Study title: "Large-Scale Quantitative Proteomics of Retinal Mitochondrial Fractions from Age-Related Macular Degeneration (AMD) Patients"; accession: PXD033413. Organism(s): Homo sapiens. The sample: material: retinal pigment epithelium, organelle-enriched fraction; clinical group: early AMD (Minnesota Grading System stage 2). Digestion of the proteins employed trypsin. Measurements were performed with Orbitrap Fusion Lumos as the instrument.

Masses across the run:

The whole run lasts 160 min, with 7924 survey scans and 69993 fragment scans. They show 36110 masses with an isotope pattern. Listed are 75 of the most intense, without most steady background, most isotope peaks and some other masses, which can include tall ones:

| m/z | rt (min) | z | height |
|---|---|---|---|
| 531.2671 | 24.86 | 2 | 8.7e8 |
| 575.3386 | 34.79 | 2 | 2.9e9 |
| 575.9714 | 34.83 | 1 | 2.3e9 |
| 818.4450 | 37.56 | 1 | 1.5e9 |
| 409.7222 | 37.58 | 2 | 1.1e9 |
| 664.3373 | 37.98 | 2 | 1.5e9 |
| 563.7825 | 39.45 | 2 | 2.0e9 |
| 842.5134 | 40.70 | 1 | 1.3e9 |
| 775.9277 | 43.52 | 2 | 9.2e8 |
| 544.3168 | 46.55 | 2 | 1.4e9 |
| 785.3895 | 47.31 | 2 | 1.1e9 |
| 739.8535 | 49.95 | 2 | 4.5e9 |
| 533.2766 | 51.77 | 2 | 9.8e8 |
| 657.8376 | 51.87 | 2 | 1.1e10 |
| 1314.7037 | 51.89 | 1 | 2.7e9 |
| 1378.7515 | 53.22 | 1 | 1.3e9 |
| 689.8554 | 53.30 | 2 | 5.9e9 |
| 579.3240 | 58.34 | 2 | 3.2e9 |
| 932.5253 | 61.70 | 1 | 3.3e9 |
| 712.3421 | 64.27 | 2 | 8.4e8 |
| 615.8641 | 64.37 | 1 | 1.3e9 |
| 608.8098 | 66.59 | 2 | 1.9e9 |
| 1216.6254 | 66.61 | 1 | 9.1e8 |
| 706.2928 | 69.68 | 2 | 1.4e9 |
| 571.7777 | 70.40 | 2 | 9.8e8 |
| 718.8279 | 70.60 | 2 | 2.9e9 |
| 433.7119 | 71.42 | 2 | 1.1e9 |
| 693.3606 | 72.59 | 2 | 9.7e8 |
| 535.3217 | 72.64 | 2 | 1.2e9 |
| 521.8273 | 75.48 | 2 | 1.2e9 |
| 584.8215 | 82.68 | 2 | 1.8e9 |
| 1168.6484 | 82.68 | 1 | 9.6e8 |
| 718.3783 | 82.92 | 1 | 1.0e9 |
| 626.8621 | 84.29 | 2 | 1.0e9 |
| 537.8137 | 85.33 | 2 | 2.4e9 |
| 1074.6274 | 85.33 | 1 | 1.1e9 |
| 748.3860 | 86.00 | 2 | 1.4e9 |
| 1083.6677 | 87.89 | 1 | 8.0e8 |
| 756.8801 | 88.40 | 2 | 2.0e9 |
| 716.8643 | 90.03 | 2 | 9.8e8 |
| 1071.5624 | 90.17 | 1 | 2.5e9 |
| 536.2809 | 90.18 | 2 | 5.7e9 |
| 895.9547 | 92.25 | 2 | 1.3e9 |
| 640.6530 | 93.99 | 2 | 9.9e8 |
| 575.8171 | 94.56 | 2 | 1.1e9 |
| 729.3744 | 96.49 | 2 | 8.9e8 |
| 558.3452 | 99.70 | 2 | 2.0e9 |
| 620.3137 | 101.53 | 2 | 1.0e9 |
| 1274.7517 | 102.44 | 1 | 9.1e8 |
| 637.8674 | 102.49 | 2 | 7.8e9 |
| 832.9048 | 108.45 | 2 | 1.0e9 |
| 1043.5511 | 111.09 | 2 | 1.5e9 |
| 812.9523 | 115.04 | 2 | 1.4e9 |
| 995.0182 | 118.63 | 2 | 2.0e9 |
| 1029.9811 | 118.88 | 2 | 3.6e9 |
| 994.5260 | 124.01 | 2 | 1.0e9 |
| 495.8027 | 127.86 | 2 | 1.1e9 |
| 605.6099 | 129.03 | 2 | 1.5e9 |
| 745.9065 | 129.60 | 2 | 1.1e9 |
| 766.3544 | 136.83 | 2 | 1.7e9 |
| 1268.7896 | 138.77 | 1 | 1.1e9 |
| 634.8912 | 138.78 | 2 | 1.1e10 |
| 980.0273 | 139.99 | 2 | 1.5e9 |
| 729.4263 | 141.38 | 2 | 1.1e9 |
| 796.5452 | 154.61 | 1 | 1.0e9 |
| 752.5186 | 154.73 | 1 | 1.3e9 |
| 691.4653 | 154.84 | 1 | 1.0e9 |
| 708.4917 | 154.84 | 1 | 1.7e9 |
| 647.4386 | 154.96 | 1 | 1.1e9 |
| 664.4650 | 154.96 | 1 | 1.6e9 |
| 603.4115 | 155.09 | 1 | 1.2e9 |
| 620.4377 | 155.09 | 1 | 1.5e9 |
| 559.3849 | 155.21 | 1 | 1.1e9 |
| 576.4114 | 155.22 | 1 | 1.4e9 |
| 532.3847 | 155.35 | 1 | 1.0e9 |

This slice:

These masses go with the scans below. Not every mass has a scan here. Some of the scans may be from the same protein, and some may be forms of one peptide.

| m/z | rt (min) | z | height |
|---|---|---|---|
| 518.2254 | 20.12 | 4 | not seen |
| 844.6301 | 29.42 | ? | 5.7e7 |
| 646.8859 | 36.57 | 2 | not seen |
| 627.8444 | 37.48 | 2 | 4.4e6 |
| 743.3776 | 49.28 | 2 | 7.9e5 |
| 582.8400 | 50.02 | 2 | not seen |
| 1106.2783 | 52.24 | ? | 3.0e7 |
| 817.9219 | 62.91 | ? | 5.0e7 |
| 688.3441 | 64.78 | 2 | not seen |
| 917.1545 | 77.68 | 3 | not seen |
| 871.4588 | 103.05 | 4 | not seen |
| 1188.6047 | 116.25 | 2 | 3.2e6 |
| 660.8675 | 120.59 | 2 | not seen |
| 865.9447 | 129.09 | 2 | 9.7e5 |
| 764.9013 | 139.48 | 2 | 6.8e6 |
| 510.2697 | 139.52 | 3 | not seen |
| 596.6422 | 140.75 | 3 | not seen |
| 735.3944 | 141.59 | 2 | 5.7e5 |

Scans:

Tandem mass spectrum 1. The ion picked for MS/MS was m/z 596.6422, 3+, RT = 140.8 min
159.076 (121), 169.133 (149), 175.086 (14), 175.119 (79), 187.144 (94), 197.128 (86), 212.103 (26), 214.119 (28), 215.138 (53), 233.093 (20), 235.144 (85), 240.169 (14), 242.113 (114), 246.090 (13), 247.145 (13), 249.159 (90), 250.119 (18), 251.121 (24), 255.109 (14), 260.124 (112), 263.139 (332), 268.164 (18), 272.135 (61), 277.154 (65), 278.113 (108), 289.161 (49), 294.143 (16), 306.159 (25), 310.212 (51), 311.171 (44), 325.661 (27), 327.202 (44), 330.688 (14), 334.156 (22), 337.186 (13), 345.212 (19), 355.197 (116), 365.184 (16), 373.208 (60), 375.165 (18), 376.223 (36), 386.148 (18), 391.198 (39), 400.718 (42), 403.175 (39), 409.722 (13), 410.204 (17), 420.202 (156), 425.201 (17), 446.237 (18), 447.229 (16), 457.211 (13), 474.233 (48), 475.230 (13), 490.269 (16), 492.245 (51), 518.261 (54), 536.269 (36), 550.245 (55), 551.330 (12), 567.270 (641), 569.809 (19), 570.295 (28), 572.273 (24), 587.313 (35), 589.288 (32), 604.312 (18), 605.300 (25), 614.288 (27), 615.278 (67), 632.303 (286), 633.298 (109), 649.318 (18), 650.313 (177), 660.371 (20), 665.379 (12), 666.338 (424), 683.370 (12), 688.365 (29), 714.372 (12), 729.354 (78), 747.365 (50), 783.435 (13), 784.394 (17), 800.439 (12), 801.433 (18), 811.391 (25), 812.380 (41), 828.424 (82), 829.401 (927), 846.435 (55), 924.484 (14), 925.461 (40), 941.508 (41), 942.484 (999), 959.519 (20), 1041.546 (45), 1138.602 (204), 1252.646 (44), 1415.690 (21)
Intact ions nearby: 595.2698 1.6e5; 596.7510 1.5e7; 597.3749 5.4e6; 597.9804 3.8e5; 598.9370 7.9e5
Labelled peaks:
175.12  y1
289.16  y2
420.20  y3
567.27  y4
666.34  y5
829.40  y6
942.48  y7
1041.55  y8
1138.60  y9
569.81  y9++
1252.65  y10
159.08  b2
260.12  b3
373.21  b4
536.27  b5
650.31  b6
747.37  b7
846.44  b8
959.52  b9
272.14  y2-NH3
403.18  y3-NH3
550.25  y4-NH3
812.38  y6-NH3
925.46  y7-NH3
242.11  b3-H2O
355.20  b4-H2O
518.26  b5-H2O
632.30  b6-H2O
729.35  b7-H2O
828.42  b8-H2O
941.51  b9-H2O
345.21  a4
169.13  int. PV-CO
187.14  int. TI-CO
197.13  int. PV
212.10  int. NP
215.14  int. TI
235.14  int. YV-CO
246.09  int. MN
247.15  int. VF
249.16  int. IY-CO
250.12  int. YN-CO
263.14  int. YV
277.15  int. IY
278.11  int. YN
310.21  int. PVI
311.17  int. NPV
375.17  int. YNP
376.22  int. VIY
391.20  int. IYN
410.20  int. YVF
474.23  int. YNPV
492.25  int. TIYN
Best hit: SATIYNPVIYVFMNR
Confidence: 0.99
Source protein: Medium-wave-sensitive opsin 2 (OPN1MW2, P0DN77) (or a close relative)

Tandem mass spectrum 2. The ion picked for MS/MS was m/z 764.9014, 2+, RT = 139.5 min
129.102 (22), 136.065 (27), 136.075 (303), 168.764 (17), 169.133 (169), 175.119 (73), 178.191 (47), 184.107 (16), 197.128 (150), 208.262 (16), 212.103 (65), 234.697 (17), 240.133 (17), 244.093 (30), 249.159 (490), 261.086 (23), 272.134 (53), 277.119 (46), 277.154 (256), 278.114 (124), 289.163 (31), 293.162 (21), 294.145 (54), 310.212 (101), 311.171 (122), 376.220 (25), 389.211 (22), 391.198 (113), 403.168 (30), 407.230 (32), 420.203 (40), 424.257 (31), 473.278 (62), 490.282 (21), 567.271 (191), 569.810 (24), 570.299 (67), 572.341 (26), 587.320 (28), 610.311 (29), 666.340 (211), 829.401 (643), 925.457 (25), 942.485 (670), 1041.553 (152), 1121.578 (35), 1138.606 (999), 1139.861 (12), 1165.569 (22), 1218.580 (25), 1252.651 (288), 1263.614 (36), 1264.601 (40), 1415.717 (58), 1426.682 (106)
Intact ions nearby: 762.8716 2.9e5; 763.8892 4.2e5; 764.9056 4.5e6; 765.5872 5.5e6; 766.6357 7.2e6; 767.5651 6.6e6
Against scan 1, this peptide measures about 259.12 Da lighter. Recurring here: that scan's y4, y5, y6, y7, y8, y9, y9++ and y10. Moved by the same mass: scan 1's b5 to 277.15 (b2 here), b6 to 391.20 (b3 here), b8 to 587.32 (b5 here).
Labelled peaks:
175.12  y1
289.16  y2
420.20  y3
567.27  y4
666.34  y5
829.40  y6
942.49  y7
1041.55  y8
1138.61  y9
569.81  y9++
1252.65  y10
1415.72  y11
277.15  b2
391.20  b3
587.32  b5
272.13  y2-NH3
925.46  y7-NH3
1121.58  y9-NH3
249.16  a2
169.13  int. PV-CO
184.11  int. NP-CO
197.13  int. PV
212.10  int. NP
278.11  int. YN
310.21  int. PVI
311.17  int. NPV
424.26  int. NPVI
473.28  int. PVIY
572.34  int. PVIYV
136.08  imm(Y)
Best hit: IYNPVIYVFMNR
Confidence: 0.99
Source protein: Medium-wave-sensitive opsin 2 (OPN1MW2, P0DN77) (or a close relative)

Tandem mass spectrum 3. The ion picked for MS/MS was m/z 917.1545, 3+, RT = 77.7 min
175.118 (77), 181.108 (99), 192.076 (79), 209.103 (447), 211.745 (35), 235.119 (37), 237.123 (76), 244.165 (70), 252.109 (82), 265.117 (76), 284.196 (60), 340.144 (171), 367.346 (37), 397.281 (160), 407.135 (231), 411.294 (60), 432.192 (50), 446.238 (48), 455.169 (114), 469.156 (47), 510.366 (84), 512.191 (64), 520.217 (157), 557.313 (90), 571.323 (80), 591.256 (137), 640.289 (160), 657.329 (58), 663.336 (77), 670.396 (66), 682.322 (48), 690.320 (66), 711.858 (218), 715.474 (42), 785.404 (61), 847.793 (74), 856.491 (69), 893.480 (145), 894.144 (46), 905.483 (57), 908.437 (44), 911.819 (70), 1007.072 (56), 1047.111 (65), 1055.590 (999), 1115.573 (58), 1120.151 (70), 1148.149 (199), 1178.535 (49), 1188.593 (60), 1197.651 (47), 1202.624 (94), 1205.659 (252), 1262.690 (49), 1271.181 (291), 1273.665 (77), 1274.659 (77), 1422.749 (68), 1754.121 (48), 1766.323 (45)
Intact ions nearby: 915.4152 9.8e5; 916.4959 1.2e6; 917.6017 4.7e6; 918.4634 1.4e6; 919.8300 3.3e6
Labelled peaks:
175.12  y1
856.49  y8
1007.07  y18++
1055.59  y19++
1148.15  y21++
1205.66  y22++
1271.18  y23++
847.79  y23+++
893.48  y24+++
209.10  b2
340.14  b3
455.17  b4
512.19  b5
640.29  b6
181.11  a2
432.19  int. MDGK
446.24  int. FQVA
Best hit: AHMDGKPNLIFQVANTRPSPLTSVR
Confidence: 0.90
Source protein: Inward rectifier potassium channel 13 (KCNJ13, O60928)

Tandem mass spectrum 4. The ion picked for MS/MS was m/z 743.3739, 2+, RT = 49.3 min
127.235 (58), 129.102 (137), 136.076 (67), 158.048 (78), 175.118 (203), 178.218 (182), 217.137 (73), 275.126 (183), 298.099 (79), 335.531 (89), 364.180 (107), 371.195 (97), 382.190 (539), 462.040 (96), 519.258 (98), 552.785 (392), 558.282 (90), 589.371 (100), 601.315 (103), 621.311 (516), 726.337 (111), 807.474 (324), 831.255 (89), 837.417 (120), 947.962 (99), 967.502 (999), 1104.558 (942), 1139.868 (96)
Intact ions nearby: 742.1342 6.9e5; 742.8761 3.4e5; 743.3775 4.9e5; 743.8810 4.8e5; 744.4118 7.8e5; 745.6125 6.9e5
Labelled peaks:
175.12  y1
589.37  y5
807.47  y7
967.50  y8
1104.56  y9
552.79  y9++
621.31  y10++
382.19  b3
519.26  b4
364.18  b3-H2O
217.14  a2
275.13  int. HH
Best hit: MLHHC(+57.02)FASLLTR
Confidence: 0.99
Source protein: Inward rectifier potassium channel 13 (KCNJ13, O60928)

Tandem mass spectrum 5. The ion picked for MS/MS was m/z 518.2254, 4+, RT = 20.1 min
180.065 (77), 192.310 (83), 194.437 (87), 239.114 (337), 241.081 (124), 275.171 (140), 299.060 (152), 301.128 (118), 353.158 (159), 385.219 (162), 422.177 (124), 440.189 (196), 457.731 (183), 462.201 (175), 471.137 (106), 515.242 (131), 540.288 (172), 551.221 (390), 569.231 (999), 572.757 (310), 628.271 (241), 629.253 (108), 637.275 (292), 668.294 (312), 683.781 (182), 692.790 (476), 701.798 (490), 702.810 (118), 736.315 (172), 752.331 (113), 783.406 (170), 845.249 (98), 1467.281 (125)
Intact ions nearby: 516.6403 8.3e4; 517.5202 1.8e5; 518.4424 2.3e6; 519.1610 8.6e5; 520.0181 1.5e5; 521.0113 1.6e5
Labelled peaks:
275.17  y2
540.29  y4
783.41  y6
457.73  y7++
515.24  y8++
572.76  y9++
637.28  y10++
701.80  y11++
239.11  b2
353.16  b3
440.19  b4
569.23  b5
668.29  b6
385.22  y3-H2O
628.27  y10-H2O++
692.79  y11-H2O++
422.18  b4-H2O
551.22  b5-H2O
Best hit: THNSEVEEDDMDKHQQK
Confidence: 0.99
Source protein: Protein jagged-1 (JAG1, P78504)

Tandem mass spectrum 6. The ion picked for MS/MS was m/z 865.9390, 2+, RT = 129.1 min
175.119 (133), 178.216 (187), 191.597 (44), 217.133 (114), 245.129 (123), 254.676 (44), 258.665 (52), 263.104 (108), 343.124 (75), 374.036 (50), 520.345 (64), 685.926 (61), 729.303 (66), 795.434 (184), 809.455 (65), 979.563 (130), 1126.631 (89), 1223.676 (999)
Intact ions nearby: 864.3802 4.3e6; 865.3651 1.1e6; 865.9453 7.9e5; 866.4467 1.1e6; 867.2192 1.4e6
Labelled peaks:
175.12  y1
795.43  y7
979.56  y9
1126.63  y10
1223.68  y11
263.10  b2
217.13  int. PF-CO
245.13  int. PF
Best hit: FDSSAPFIASSSVLFR
Confidence: 0.90
Source protein: Cadherin EGF LAG seven-pass G-type receptor 2 (CELSR2, Q9HCU4)

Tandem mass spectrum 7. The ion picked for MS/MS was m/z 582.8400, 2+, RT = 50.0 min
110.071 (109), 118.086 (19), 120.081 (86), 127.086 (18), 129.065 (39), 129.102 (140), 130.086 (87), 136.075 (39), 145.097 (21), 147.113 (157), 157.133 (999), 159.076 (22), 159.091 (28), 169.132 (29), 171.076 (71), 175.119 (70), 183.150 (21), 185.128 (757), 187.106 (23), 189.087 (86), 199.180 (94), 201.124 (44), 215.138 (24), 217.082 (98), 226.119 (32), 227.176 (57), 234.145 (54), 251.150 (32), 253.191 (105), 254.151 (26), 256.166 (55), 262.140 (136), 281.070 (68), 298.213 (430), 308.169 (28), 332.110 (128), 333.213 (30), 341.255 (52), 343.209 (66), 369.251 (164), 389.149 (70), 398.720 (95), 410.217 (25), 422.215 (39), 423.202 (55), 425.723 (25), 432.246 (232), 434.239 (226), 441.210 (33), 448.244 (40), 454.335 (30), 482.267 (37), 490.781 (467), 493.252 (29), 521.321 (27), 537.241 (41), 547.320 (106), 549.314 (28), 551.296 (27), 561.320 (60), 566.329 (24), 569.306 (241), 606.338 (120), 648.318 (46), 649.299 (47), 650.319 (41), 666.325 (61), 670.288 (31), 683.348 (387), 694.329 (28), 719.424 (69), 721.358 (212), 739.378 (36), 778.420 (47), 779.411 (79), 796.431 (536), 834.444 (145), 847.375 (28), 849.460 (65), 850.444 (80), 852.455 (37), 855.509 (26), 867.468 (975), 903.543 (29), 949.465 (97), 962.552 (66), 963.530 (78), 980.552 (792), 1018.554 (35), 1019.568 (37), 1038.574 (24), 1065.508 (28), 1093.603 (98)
Labelled peaks:
147.11  y1
262.14  y2
432.25  y4
569.31  y5
683.35  y6
796.43  y7
398.72  y7++
867.47  y8
434.24  y8++
980.55  y9
490.78  y9++
547.32  y10++
185.13  b2
298.21  b3
369.25  b4
903.54  b9
129.10  y1-H2O
130.09  y1-NH3
551.30  y5-H2O
666.33  y6-NH3
778.42  y7-H2O
779.41  y7-NH3
849.46  y8-H2O
850.44  y8-NH3
425.72  y8-NH3++
963.53  y9-NH3
482.27  y9-NH3++
157.13  a2
341.26  a4
199.18  int. LL-CO
227.18  int. LL
308.17  int. HGL
422.22  int. LNHG
423.20  int. HGLD
110.07  imm(H)
Best hit: ALLALNHGLDK
Confidence: 0.99
Source protein: Stromal interaction molecule 1 (STIM1, Q13586)

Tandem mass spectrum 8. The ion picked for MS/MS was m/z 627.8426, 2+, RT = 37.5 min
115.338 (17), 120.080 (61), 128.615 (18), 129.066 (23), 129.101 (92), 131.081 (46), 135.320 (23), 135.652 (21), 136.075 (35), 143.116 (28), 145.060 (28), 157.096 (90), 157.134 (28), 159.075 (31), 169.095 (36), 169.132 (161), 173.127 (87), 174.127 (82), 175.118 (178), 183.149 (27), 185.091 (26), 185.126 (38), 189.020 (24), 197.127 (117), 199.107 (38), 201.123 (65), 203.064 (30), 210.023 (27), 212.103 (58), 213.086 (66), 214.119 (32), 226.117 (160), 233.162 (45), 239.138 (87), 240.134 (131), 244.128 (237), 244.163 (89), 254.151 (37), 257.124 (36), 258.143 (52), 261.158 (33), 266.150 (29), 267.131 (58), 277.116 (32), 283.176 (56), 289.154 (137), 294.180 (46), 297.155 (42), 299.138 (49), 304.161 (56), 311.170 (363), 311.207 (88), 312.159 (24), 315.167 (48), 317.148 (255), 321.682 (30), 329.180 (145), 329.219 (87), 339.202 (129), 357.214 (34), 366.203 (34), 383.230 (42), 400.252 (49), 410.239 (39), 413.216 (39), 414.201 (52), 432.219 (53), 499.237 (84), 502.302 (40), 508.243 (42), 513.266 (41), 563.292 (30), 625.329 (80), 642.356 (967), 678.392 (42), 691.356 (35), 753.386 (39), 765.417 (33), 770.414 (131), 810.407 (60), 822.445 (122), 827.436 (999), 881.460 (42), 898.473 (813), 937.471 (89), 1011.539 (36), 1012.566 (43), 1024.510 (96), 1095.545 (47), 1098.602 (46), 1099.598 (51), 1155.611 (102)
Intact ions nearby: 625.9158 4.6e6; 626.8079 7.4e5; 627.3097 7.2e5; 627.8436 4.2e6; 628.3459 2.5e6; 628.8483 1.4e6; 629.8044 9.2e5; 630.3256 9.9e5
Labelled peaks:
175.12  y1
304.16  y2
432.22  y3
642.36  y5
770.41  y6
827.44  y7
898.47  y8
1155.61  y11
157.10  b2
244.13  b3
357.21  b4
625.33  y5-NH3
753.39  y6-NH3
810.41  y7-NH3
226.12  b3-H2O
339.20  b4-H2O
410.24  b5-H2O
129.10  a2
329.22  a4
129.07  int. AG
145.06  int. GS
157.13  int. LA-CO
173.13  int. SL-CO
185.13  int. LA
201.12  int. SL
240.13  int. GSL-H2O
257.12  int. AGQ
258.14  int. GSL
329.18  int. GSLA
Best hit: VGSLAGQPLQER
Confidence: 0.99
Source protein: Apolipoprotein E (APOE, P02649)

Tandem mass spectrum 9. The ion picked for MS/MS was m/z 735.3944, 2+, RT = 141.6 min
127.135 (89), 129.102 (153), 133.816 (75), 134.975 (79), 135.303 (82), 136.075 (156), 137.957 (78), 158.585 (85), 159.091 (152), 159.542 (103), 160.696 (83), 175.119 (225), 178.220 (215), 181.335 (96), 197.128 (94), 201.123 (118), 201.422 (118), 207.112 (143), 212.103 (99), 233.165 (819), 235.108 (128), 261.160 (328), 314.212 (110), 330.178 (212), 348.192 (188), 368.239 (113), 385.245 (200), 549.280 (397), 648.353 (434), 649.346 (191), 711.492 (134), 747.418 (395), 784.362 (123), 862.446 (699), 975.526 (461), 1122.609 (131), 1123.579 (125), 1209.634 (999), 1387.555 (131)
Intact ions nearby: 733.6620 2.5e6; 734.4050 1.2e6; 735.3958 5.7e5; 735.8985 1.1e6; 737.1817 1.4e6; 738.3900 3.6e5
Labelled peaks:
175.12  y1
549.28  y4
648.35  y5
747.42  y6
862.45  y7
975.53  y8
1122.61  y9
1209.63  y10
261.16  b2
348.19  b3
330.18  b3-H2O
233.17  a2
201.12  int. VT
207.11  int. FS-CO
235.11  int. FS
Best hit: IFSFLDVVTLC(+57.02)R
Confidence: 0.99
Source protein: F-box/LRR-repeat protein 20 (FBXL20, Q96IG2)

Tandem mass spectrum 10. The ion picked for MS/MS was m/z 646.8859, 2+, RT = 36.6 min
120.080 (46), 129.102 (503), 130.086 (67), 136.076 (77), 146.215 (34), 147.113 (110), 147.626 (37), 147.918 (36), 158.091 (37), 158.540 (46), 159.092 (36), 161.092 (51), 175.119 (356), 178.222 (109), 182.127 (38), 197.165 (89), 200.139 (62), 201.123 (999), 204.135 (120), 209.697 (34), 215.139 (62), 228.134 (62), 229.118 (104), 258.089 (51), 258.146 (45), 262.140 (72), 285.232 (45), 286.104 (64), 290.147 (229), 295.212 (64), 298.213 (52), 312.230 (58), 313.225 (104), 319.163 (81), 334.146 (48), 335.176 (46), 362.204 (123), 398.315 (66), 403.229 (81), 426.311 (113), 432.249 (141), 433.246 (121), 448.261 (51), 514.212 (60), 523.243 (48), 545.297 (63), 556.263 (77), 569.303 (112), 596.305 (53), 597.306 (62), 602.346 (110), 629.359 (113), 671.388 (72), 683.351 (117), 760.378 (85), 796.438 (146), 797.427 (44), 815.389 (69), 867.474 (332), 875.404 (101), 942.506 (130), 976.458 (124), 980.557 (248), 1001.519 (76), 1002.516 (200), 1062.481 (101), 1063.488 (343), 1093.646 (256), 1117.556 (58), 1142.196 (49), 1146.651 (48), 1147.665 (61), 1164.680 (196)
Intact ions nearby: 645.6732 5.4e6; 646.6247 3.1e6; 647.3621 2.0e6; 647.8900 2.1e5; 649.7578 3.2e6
Against scan 7, the neutral mass is about 128.09 Da heavier. Recurring here: that scan's y1, y2, y4, y5, y6, y7, y8 and y9. Moved by the same mass: scan 7's b2 to 313.23 (b3 here), b3 to 426.31 (b4 here).
Labelled peaks:
147.11  y1
262.14  y2
432.25  y4
569.30  y5
683.35  y6
796.44  y7
867.47  y8
980.56  y9
1093.65  y10
1164.68  y11
200.14  b2
313.23  b3
426.31  b4
1146.65  b11
129.10  y1-H2O
130.09  y1-NH3
1147.67  y11-NH3
182.13  b2-H2O
295.21  b3-H2O
285.23  a3
398.32  a4
298.21  int. ALL
Best hit: KALLALNHGLDK
Confidence: 0.99
Source protein: Stromal interaction molecule 1 (STIM1, Q13586)

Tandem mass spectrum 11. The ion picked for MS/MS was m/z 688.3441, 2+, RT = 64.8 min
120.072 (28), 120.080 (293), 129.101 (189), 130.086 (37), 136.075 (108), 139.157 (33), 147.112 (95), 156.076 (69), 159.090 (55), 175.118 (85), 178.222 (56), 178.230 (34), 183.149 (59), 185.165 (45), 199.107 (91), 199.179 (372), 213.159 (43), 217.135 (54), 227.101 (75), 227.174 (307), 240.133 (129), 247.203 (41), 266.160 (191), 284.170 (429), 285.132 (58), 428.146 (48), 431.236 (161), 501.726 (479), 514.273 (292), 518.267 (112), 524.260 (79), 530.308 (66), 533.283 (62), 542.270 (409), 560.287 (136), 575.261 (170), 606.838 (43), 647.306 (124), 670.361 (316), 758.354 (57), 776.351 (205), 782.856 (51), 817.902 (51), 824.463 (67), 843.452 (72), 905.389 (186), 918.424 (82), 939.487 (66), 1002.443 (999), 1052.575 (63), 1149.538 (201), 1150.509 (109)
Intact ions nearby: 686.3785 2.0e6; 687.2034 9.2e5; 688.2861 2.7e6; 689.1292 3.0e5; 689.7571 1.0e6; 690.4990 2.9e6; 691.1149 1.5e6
Labelled peaks:
175.12  y1
518.27  y5
647.31  y6
776.35  y7
905.39  y8
1002.44  y9
501.73  y9++
575.26  y10++
227.17  b2
199.18  a2
199.11  int. PE-CO
227.10  int. PE
120.08  imm(F)
Best hit: LLFPEEEATNGR
Confidence: 0.99
Source protein: Lipid droplet-regulating VLDL assembly factor AUP1 (AUP1, Q9Y679)

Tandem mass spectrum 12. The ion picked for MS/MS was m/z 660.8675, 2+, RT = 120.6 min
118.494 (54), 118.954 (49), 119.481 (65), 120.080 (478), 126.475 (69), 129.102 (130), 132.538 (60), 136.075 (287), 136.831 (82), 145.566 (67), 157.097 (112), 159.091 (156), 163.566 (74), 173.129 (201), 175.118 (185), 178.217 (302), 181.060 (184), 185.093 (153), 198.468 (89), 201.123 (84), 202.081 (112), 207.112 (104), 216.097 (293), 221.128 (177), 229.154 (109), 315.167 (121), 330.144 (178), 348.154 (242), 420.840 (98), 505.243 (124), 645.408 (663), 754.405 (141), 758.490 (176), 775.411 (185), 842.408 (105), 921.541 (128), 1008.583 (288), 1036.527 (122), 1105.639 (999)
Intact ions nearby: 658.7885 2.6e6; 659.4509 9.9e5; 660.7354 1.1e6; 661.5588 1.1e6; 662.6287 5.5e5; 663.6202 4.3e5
Labelled peaks:
175.12  y1
645.41  y5
758.49  y6
1008.58  y8
1105.64  y9
216.10  b2
157.10  int. PS-CO
185.09  int. PS
330.14  int. PSY-H2O
348.15  int. PSY
120.08  imm(F)
136.08  imm(Y)
Best hit: SQPSYIPFLLR
Confidence: 0.99
Source protein: Cadherin EGF LAG seven-pass G-type receptor 2 (CELSR2, Q9HCU4)

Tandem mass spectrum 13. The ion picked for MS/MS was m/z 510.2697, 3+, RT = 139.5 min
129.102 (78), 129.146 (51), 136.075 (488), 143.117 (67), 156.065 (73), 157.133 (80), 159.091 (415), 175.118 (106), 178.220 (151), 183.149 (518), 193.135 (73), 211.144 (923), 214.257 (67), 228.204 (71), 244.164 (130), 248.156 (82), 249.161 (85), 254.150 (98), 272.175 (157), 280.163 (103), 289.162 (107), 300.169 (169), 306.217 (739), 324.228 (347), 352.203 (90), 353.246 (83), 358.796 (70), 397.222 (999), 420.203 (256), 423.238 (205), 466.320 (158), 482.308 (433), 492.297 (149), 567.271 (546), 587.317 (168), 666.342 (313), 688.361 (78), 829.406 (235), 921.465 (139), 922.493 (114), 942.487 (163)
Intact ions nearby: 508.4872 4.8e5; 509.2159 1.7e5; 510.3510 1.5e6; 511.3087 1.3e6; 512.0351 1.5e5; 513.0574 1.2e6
The same neutral mass as scan 2, in a different charge state and at about the same time. Recurring here: scan 2's b5, y1, y2, y3, y4, y5, y6 and y7.
Labelled peaks:
175.12  y1
289.16  y2
420.20  y3
567.27  y4
666.34  y5
829.41  y6
942.49  y7
587.32  b5
249.16  a2
136.08  imm(Y)
Best hit: IYNPVIYVFMNR
Confidence: 0.99
Source protein: Medium-wave-sensitive opsin 2 (OPN1MW2, P0DN77) (or a close relative)

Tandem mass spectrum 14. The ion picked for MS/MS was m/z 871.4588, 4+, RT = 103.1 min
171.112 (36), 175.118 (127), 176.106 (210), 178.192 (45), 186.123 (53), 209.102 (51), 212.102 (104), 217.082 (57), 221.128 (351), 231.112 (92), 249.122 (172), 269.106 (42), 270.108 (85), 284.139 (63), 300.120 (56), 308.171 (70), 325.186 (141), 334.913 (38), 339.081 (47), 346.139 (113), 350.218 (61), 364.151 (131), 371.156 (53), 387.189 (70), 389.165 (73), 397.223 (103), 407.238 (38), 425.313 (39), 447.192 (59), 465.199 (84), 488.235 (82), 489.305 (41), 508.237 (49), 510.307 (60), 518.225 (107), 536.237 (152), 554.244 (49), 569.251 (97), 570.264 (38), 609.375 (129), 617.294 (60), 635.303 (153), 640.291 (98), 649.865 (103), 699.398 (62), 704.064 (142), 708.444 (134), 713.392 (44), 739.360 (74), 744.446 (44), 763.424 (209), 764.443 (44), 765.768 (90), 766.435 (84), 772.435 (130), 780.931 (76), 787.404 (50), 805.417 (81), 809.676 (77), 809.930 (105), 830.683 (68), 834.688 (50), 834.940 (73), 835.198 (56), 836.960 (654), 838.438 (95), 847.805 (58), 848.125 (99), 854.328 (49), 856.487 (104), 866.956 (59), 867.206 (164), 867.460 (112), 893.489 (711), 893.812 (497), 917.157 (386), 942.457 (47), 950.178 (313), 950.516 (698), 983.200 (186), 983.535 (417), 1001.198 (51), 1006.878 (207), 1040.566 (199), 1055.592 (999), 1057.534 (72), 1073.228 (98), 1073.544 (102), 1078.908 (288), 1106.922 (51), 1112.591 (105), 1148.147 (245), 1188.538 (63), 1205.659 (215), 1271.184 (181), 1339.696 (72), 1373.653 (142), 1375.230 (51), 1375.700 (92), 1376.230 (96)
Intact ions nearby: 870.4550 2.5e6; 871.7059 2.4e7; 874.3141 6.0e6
Against scan 3, the neutral mass is about 733.36 Da heavier. The peaks in common include scan 3's y1, y8, y19++, y21++, y22++, y23++ and y23+++. Moved by the same mass: that scan's b2 to 942.46 (b9 here), b4 to 1188.54 (b11 here), b6 to 1373.65 (b13 here).
Labelled peaks:
175.12  y1
856.49  y8
649.87  y12++
699.40  y13++
763.42  y14++
836.96  y15++
893.49  y16++
1055.59  y19++
704.06  y19+++
1148.15  y21++
765.77  y21+++
1205.66  y22++
1271.18  y23++
847.81  y23+++
1339.70  y24++
1375.23  y25++
917.16  y25+++
950.18  y26+++
983.20  y27+++
1006.88  y28+++
1040.57  y29+++
1078.91  y30+++
1112.59  y31+++
834.69  y31++++
249.12  b2
364.15  b3
465.20  b4
536.24  b5
635.30  b6
805.42  b8
942.46  b9
1188.54  b11
1373.65  b13
231.11  b2-H2O
346.14  b3-H2O
447.19  b4-H2O
518.23  b5-H2O
617.29  b6-H2O
787.40  b8-H2O
221.13  a2
508.24  a5
866.96  p-H2O++++
867.21  p-NH3++++
171.11  int. AV
186.12  int. GK
209.10  int. AH
212.10  int. PN
217.08  int. TD
269.11  int. HM
308.17  int. VAH
325.19  int. PNL
387.19  int. DTAV
389.17  int. TDTA
407.24  int. VVAH
834.94  y31++++ isotope
835.20  y31++++ 2nd isotope
867.46  p-NH3++++ isotope
950.52  y26+++ isotope
983.54  y27+++ isotope
Best hit: FTDTAVVAHMDGKPNLIFQVANTRPSPLTSVR
Confidence: 0.99
Source protein: Inward rectifier potassium channel 13 (KCNJ13, O60928)

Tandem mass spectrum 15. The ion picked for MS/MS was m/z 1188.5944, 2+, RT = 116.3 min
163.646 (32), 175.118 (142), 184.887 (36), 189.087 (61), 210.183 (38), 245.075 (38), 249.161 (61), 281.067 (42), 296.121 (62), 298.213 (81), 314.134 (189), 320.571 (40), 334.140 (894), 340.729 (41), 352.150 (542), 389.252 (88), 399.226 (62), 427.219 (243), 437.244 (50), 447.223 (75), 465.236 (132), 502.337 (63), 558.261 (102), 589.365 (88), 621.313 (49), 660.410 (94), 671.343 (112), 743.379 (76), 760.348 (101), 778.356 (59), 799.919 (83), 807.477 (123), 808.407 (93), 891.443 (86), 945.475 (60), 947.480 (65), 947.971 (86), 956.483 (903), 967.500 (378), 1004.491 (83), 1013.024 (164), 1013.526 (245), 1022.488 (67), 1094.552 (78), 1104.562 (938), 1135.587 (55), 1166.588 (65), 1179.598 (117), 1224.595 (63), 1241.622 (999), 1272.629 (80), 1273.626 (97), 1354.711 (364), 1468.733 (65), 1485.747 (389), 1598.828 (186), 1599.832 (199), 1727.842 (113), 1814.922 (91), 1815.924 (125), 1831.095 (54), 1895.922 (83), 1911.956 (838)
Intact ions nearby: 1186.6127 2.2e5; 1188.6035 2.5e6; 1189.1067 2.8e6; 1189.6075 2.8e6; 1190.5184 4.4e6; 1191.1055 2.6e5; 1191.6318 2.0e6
Against scan 4, this peptide measures about 890.44 Da heavier. Shared peaks include that scan's y1, y5, y7, y8, y9 and y10++. Moved by the same mass: that scan's b3 to 1272.63 (b11 here).
Labelled peaks:
175.12  y1
389.25  y3
502.34  y4
589.37  y5
660.41  y6
807.48  y7
967.50  y8
1104.56  y9
1241.62  y10
621.31  y10++
1354.71  y11
1485.75  y12
743.38  y12++
1598.83  y13
799.92  y13++
1814.92  y15
1911.96  y16
956.48  y16++
1013.02  y17++
1094.55  y18++
189.09  b2
352.15  b3
465.24  b4
778.36  b7
891.44  b8
1022.49  b9
1272.63  b11
1224.60  y10-NH3
1468.73  y12-NH3
947.48  y16-H2O++
947.97  y16-NH3++
334.14  b3-H2O
447.22  b4-H2O
760.35  b7-H2O
1004.49  b9-H2O
1179.60  p-H2O++
314.13  int. PSE
427.22  int. LPSE
558.26  int. PSEIM
671.34  int. PSEIML
1013.53  y17++ isotope
1273.63  b11 isotope
1599.83  y13 isotope
1815.92  y15 isotope
Best hit: TSYLPSEIMLHHC(+57.02)FASLLTR
Confidence: 0.99
Source protein: Inward rectifier potassium channel 13 (KCNJ13, O60928)

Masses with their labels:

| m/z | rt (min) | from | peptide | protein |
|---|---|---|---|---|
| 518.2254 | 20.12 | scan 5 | THNSEVEEDDMDKHQQK | JAG1 |
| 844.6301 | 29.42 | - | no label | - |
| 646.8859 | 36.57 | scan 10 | KALLALNHGLDK | STIM1 |
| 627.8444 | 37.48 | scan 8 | VGSLAGQPLQER | APOE |
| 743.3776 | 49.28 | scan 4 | MLHHC(+57.02)FASLLTR | KCNJ13 |
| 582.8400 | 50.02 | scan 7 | ALLALNHGLDK | STIM1 |
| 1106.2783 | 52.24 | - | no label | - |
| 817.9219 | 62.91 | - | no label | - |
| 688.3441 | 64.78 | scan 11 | LLFPEEEATNGR | AUP1 |
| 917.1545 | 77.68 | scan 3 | AHMDGKPNLIFQVANTRPSPLTSVR | KCNJ13 |
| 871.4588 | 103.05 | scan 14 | FTDTAVVAHMDGKPNLIFQVANTRPSPLTSVR | KCNJ13 |
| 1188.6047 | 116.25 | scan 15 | TSYLPSEIMLHHC(+57.02)FASLLTR | KCNJ13 |
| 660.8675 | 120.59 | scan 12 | SQPSYIPFLLR | CELSR2 |
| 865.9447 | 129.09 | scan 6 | FDSSAPFIASSSVLFR | CELSR2 |
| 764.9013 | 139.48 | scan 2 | IYNPVIYVFMNR | OPN1MW2 (or a close relative) |
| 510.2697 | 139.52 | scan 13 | IYNPVIYVFMNR | OPN1MW2 (or a close relative) |
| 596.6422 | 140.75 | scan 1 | SATIYNPVIYVFMNR | OPN1MW2 (or a close relative) |
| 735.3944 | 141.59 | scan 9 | IFSFLDVVTLC(+57.02)R | FBXL20 |

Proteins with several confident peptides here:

- Scans 1, 2 and 13: 2 peptides of Medium-wave-sensitive opsin 2 (OPN1MW2, P0DN77). These scans cover residues 313-327 of its 364 residues. Each could also come from a close relative.
- Scans 3, 4, 14 and 15: 4 peptides of Inward rectifier potassium channel 13 (KCNJ13, O60928). These scans cover residues 172-203 and 286-305 of its 360 residues.
- Scans 6 and 12: 2 peptides of Cadherin EGF LAG seven-pass G-type receptor 2 (CELSR2, Q9HCU4). These scans cover residues 1249-1264 and 2675-2685 of its 2923 residues.
- Scans 7 and 10: 2 peptides of Stromal interaction molecule 1 (STIM1, Q13586). These scans cover residues 581-592 of its 685 residues.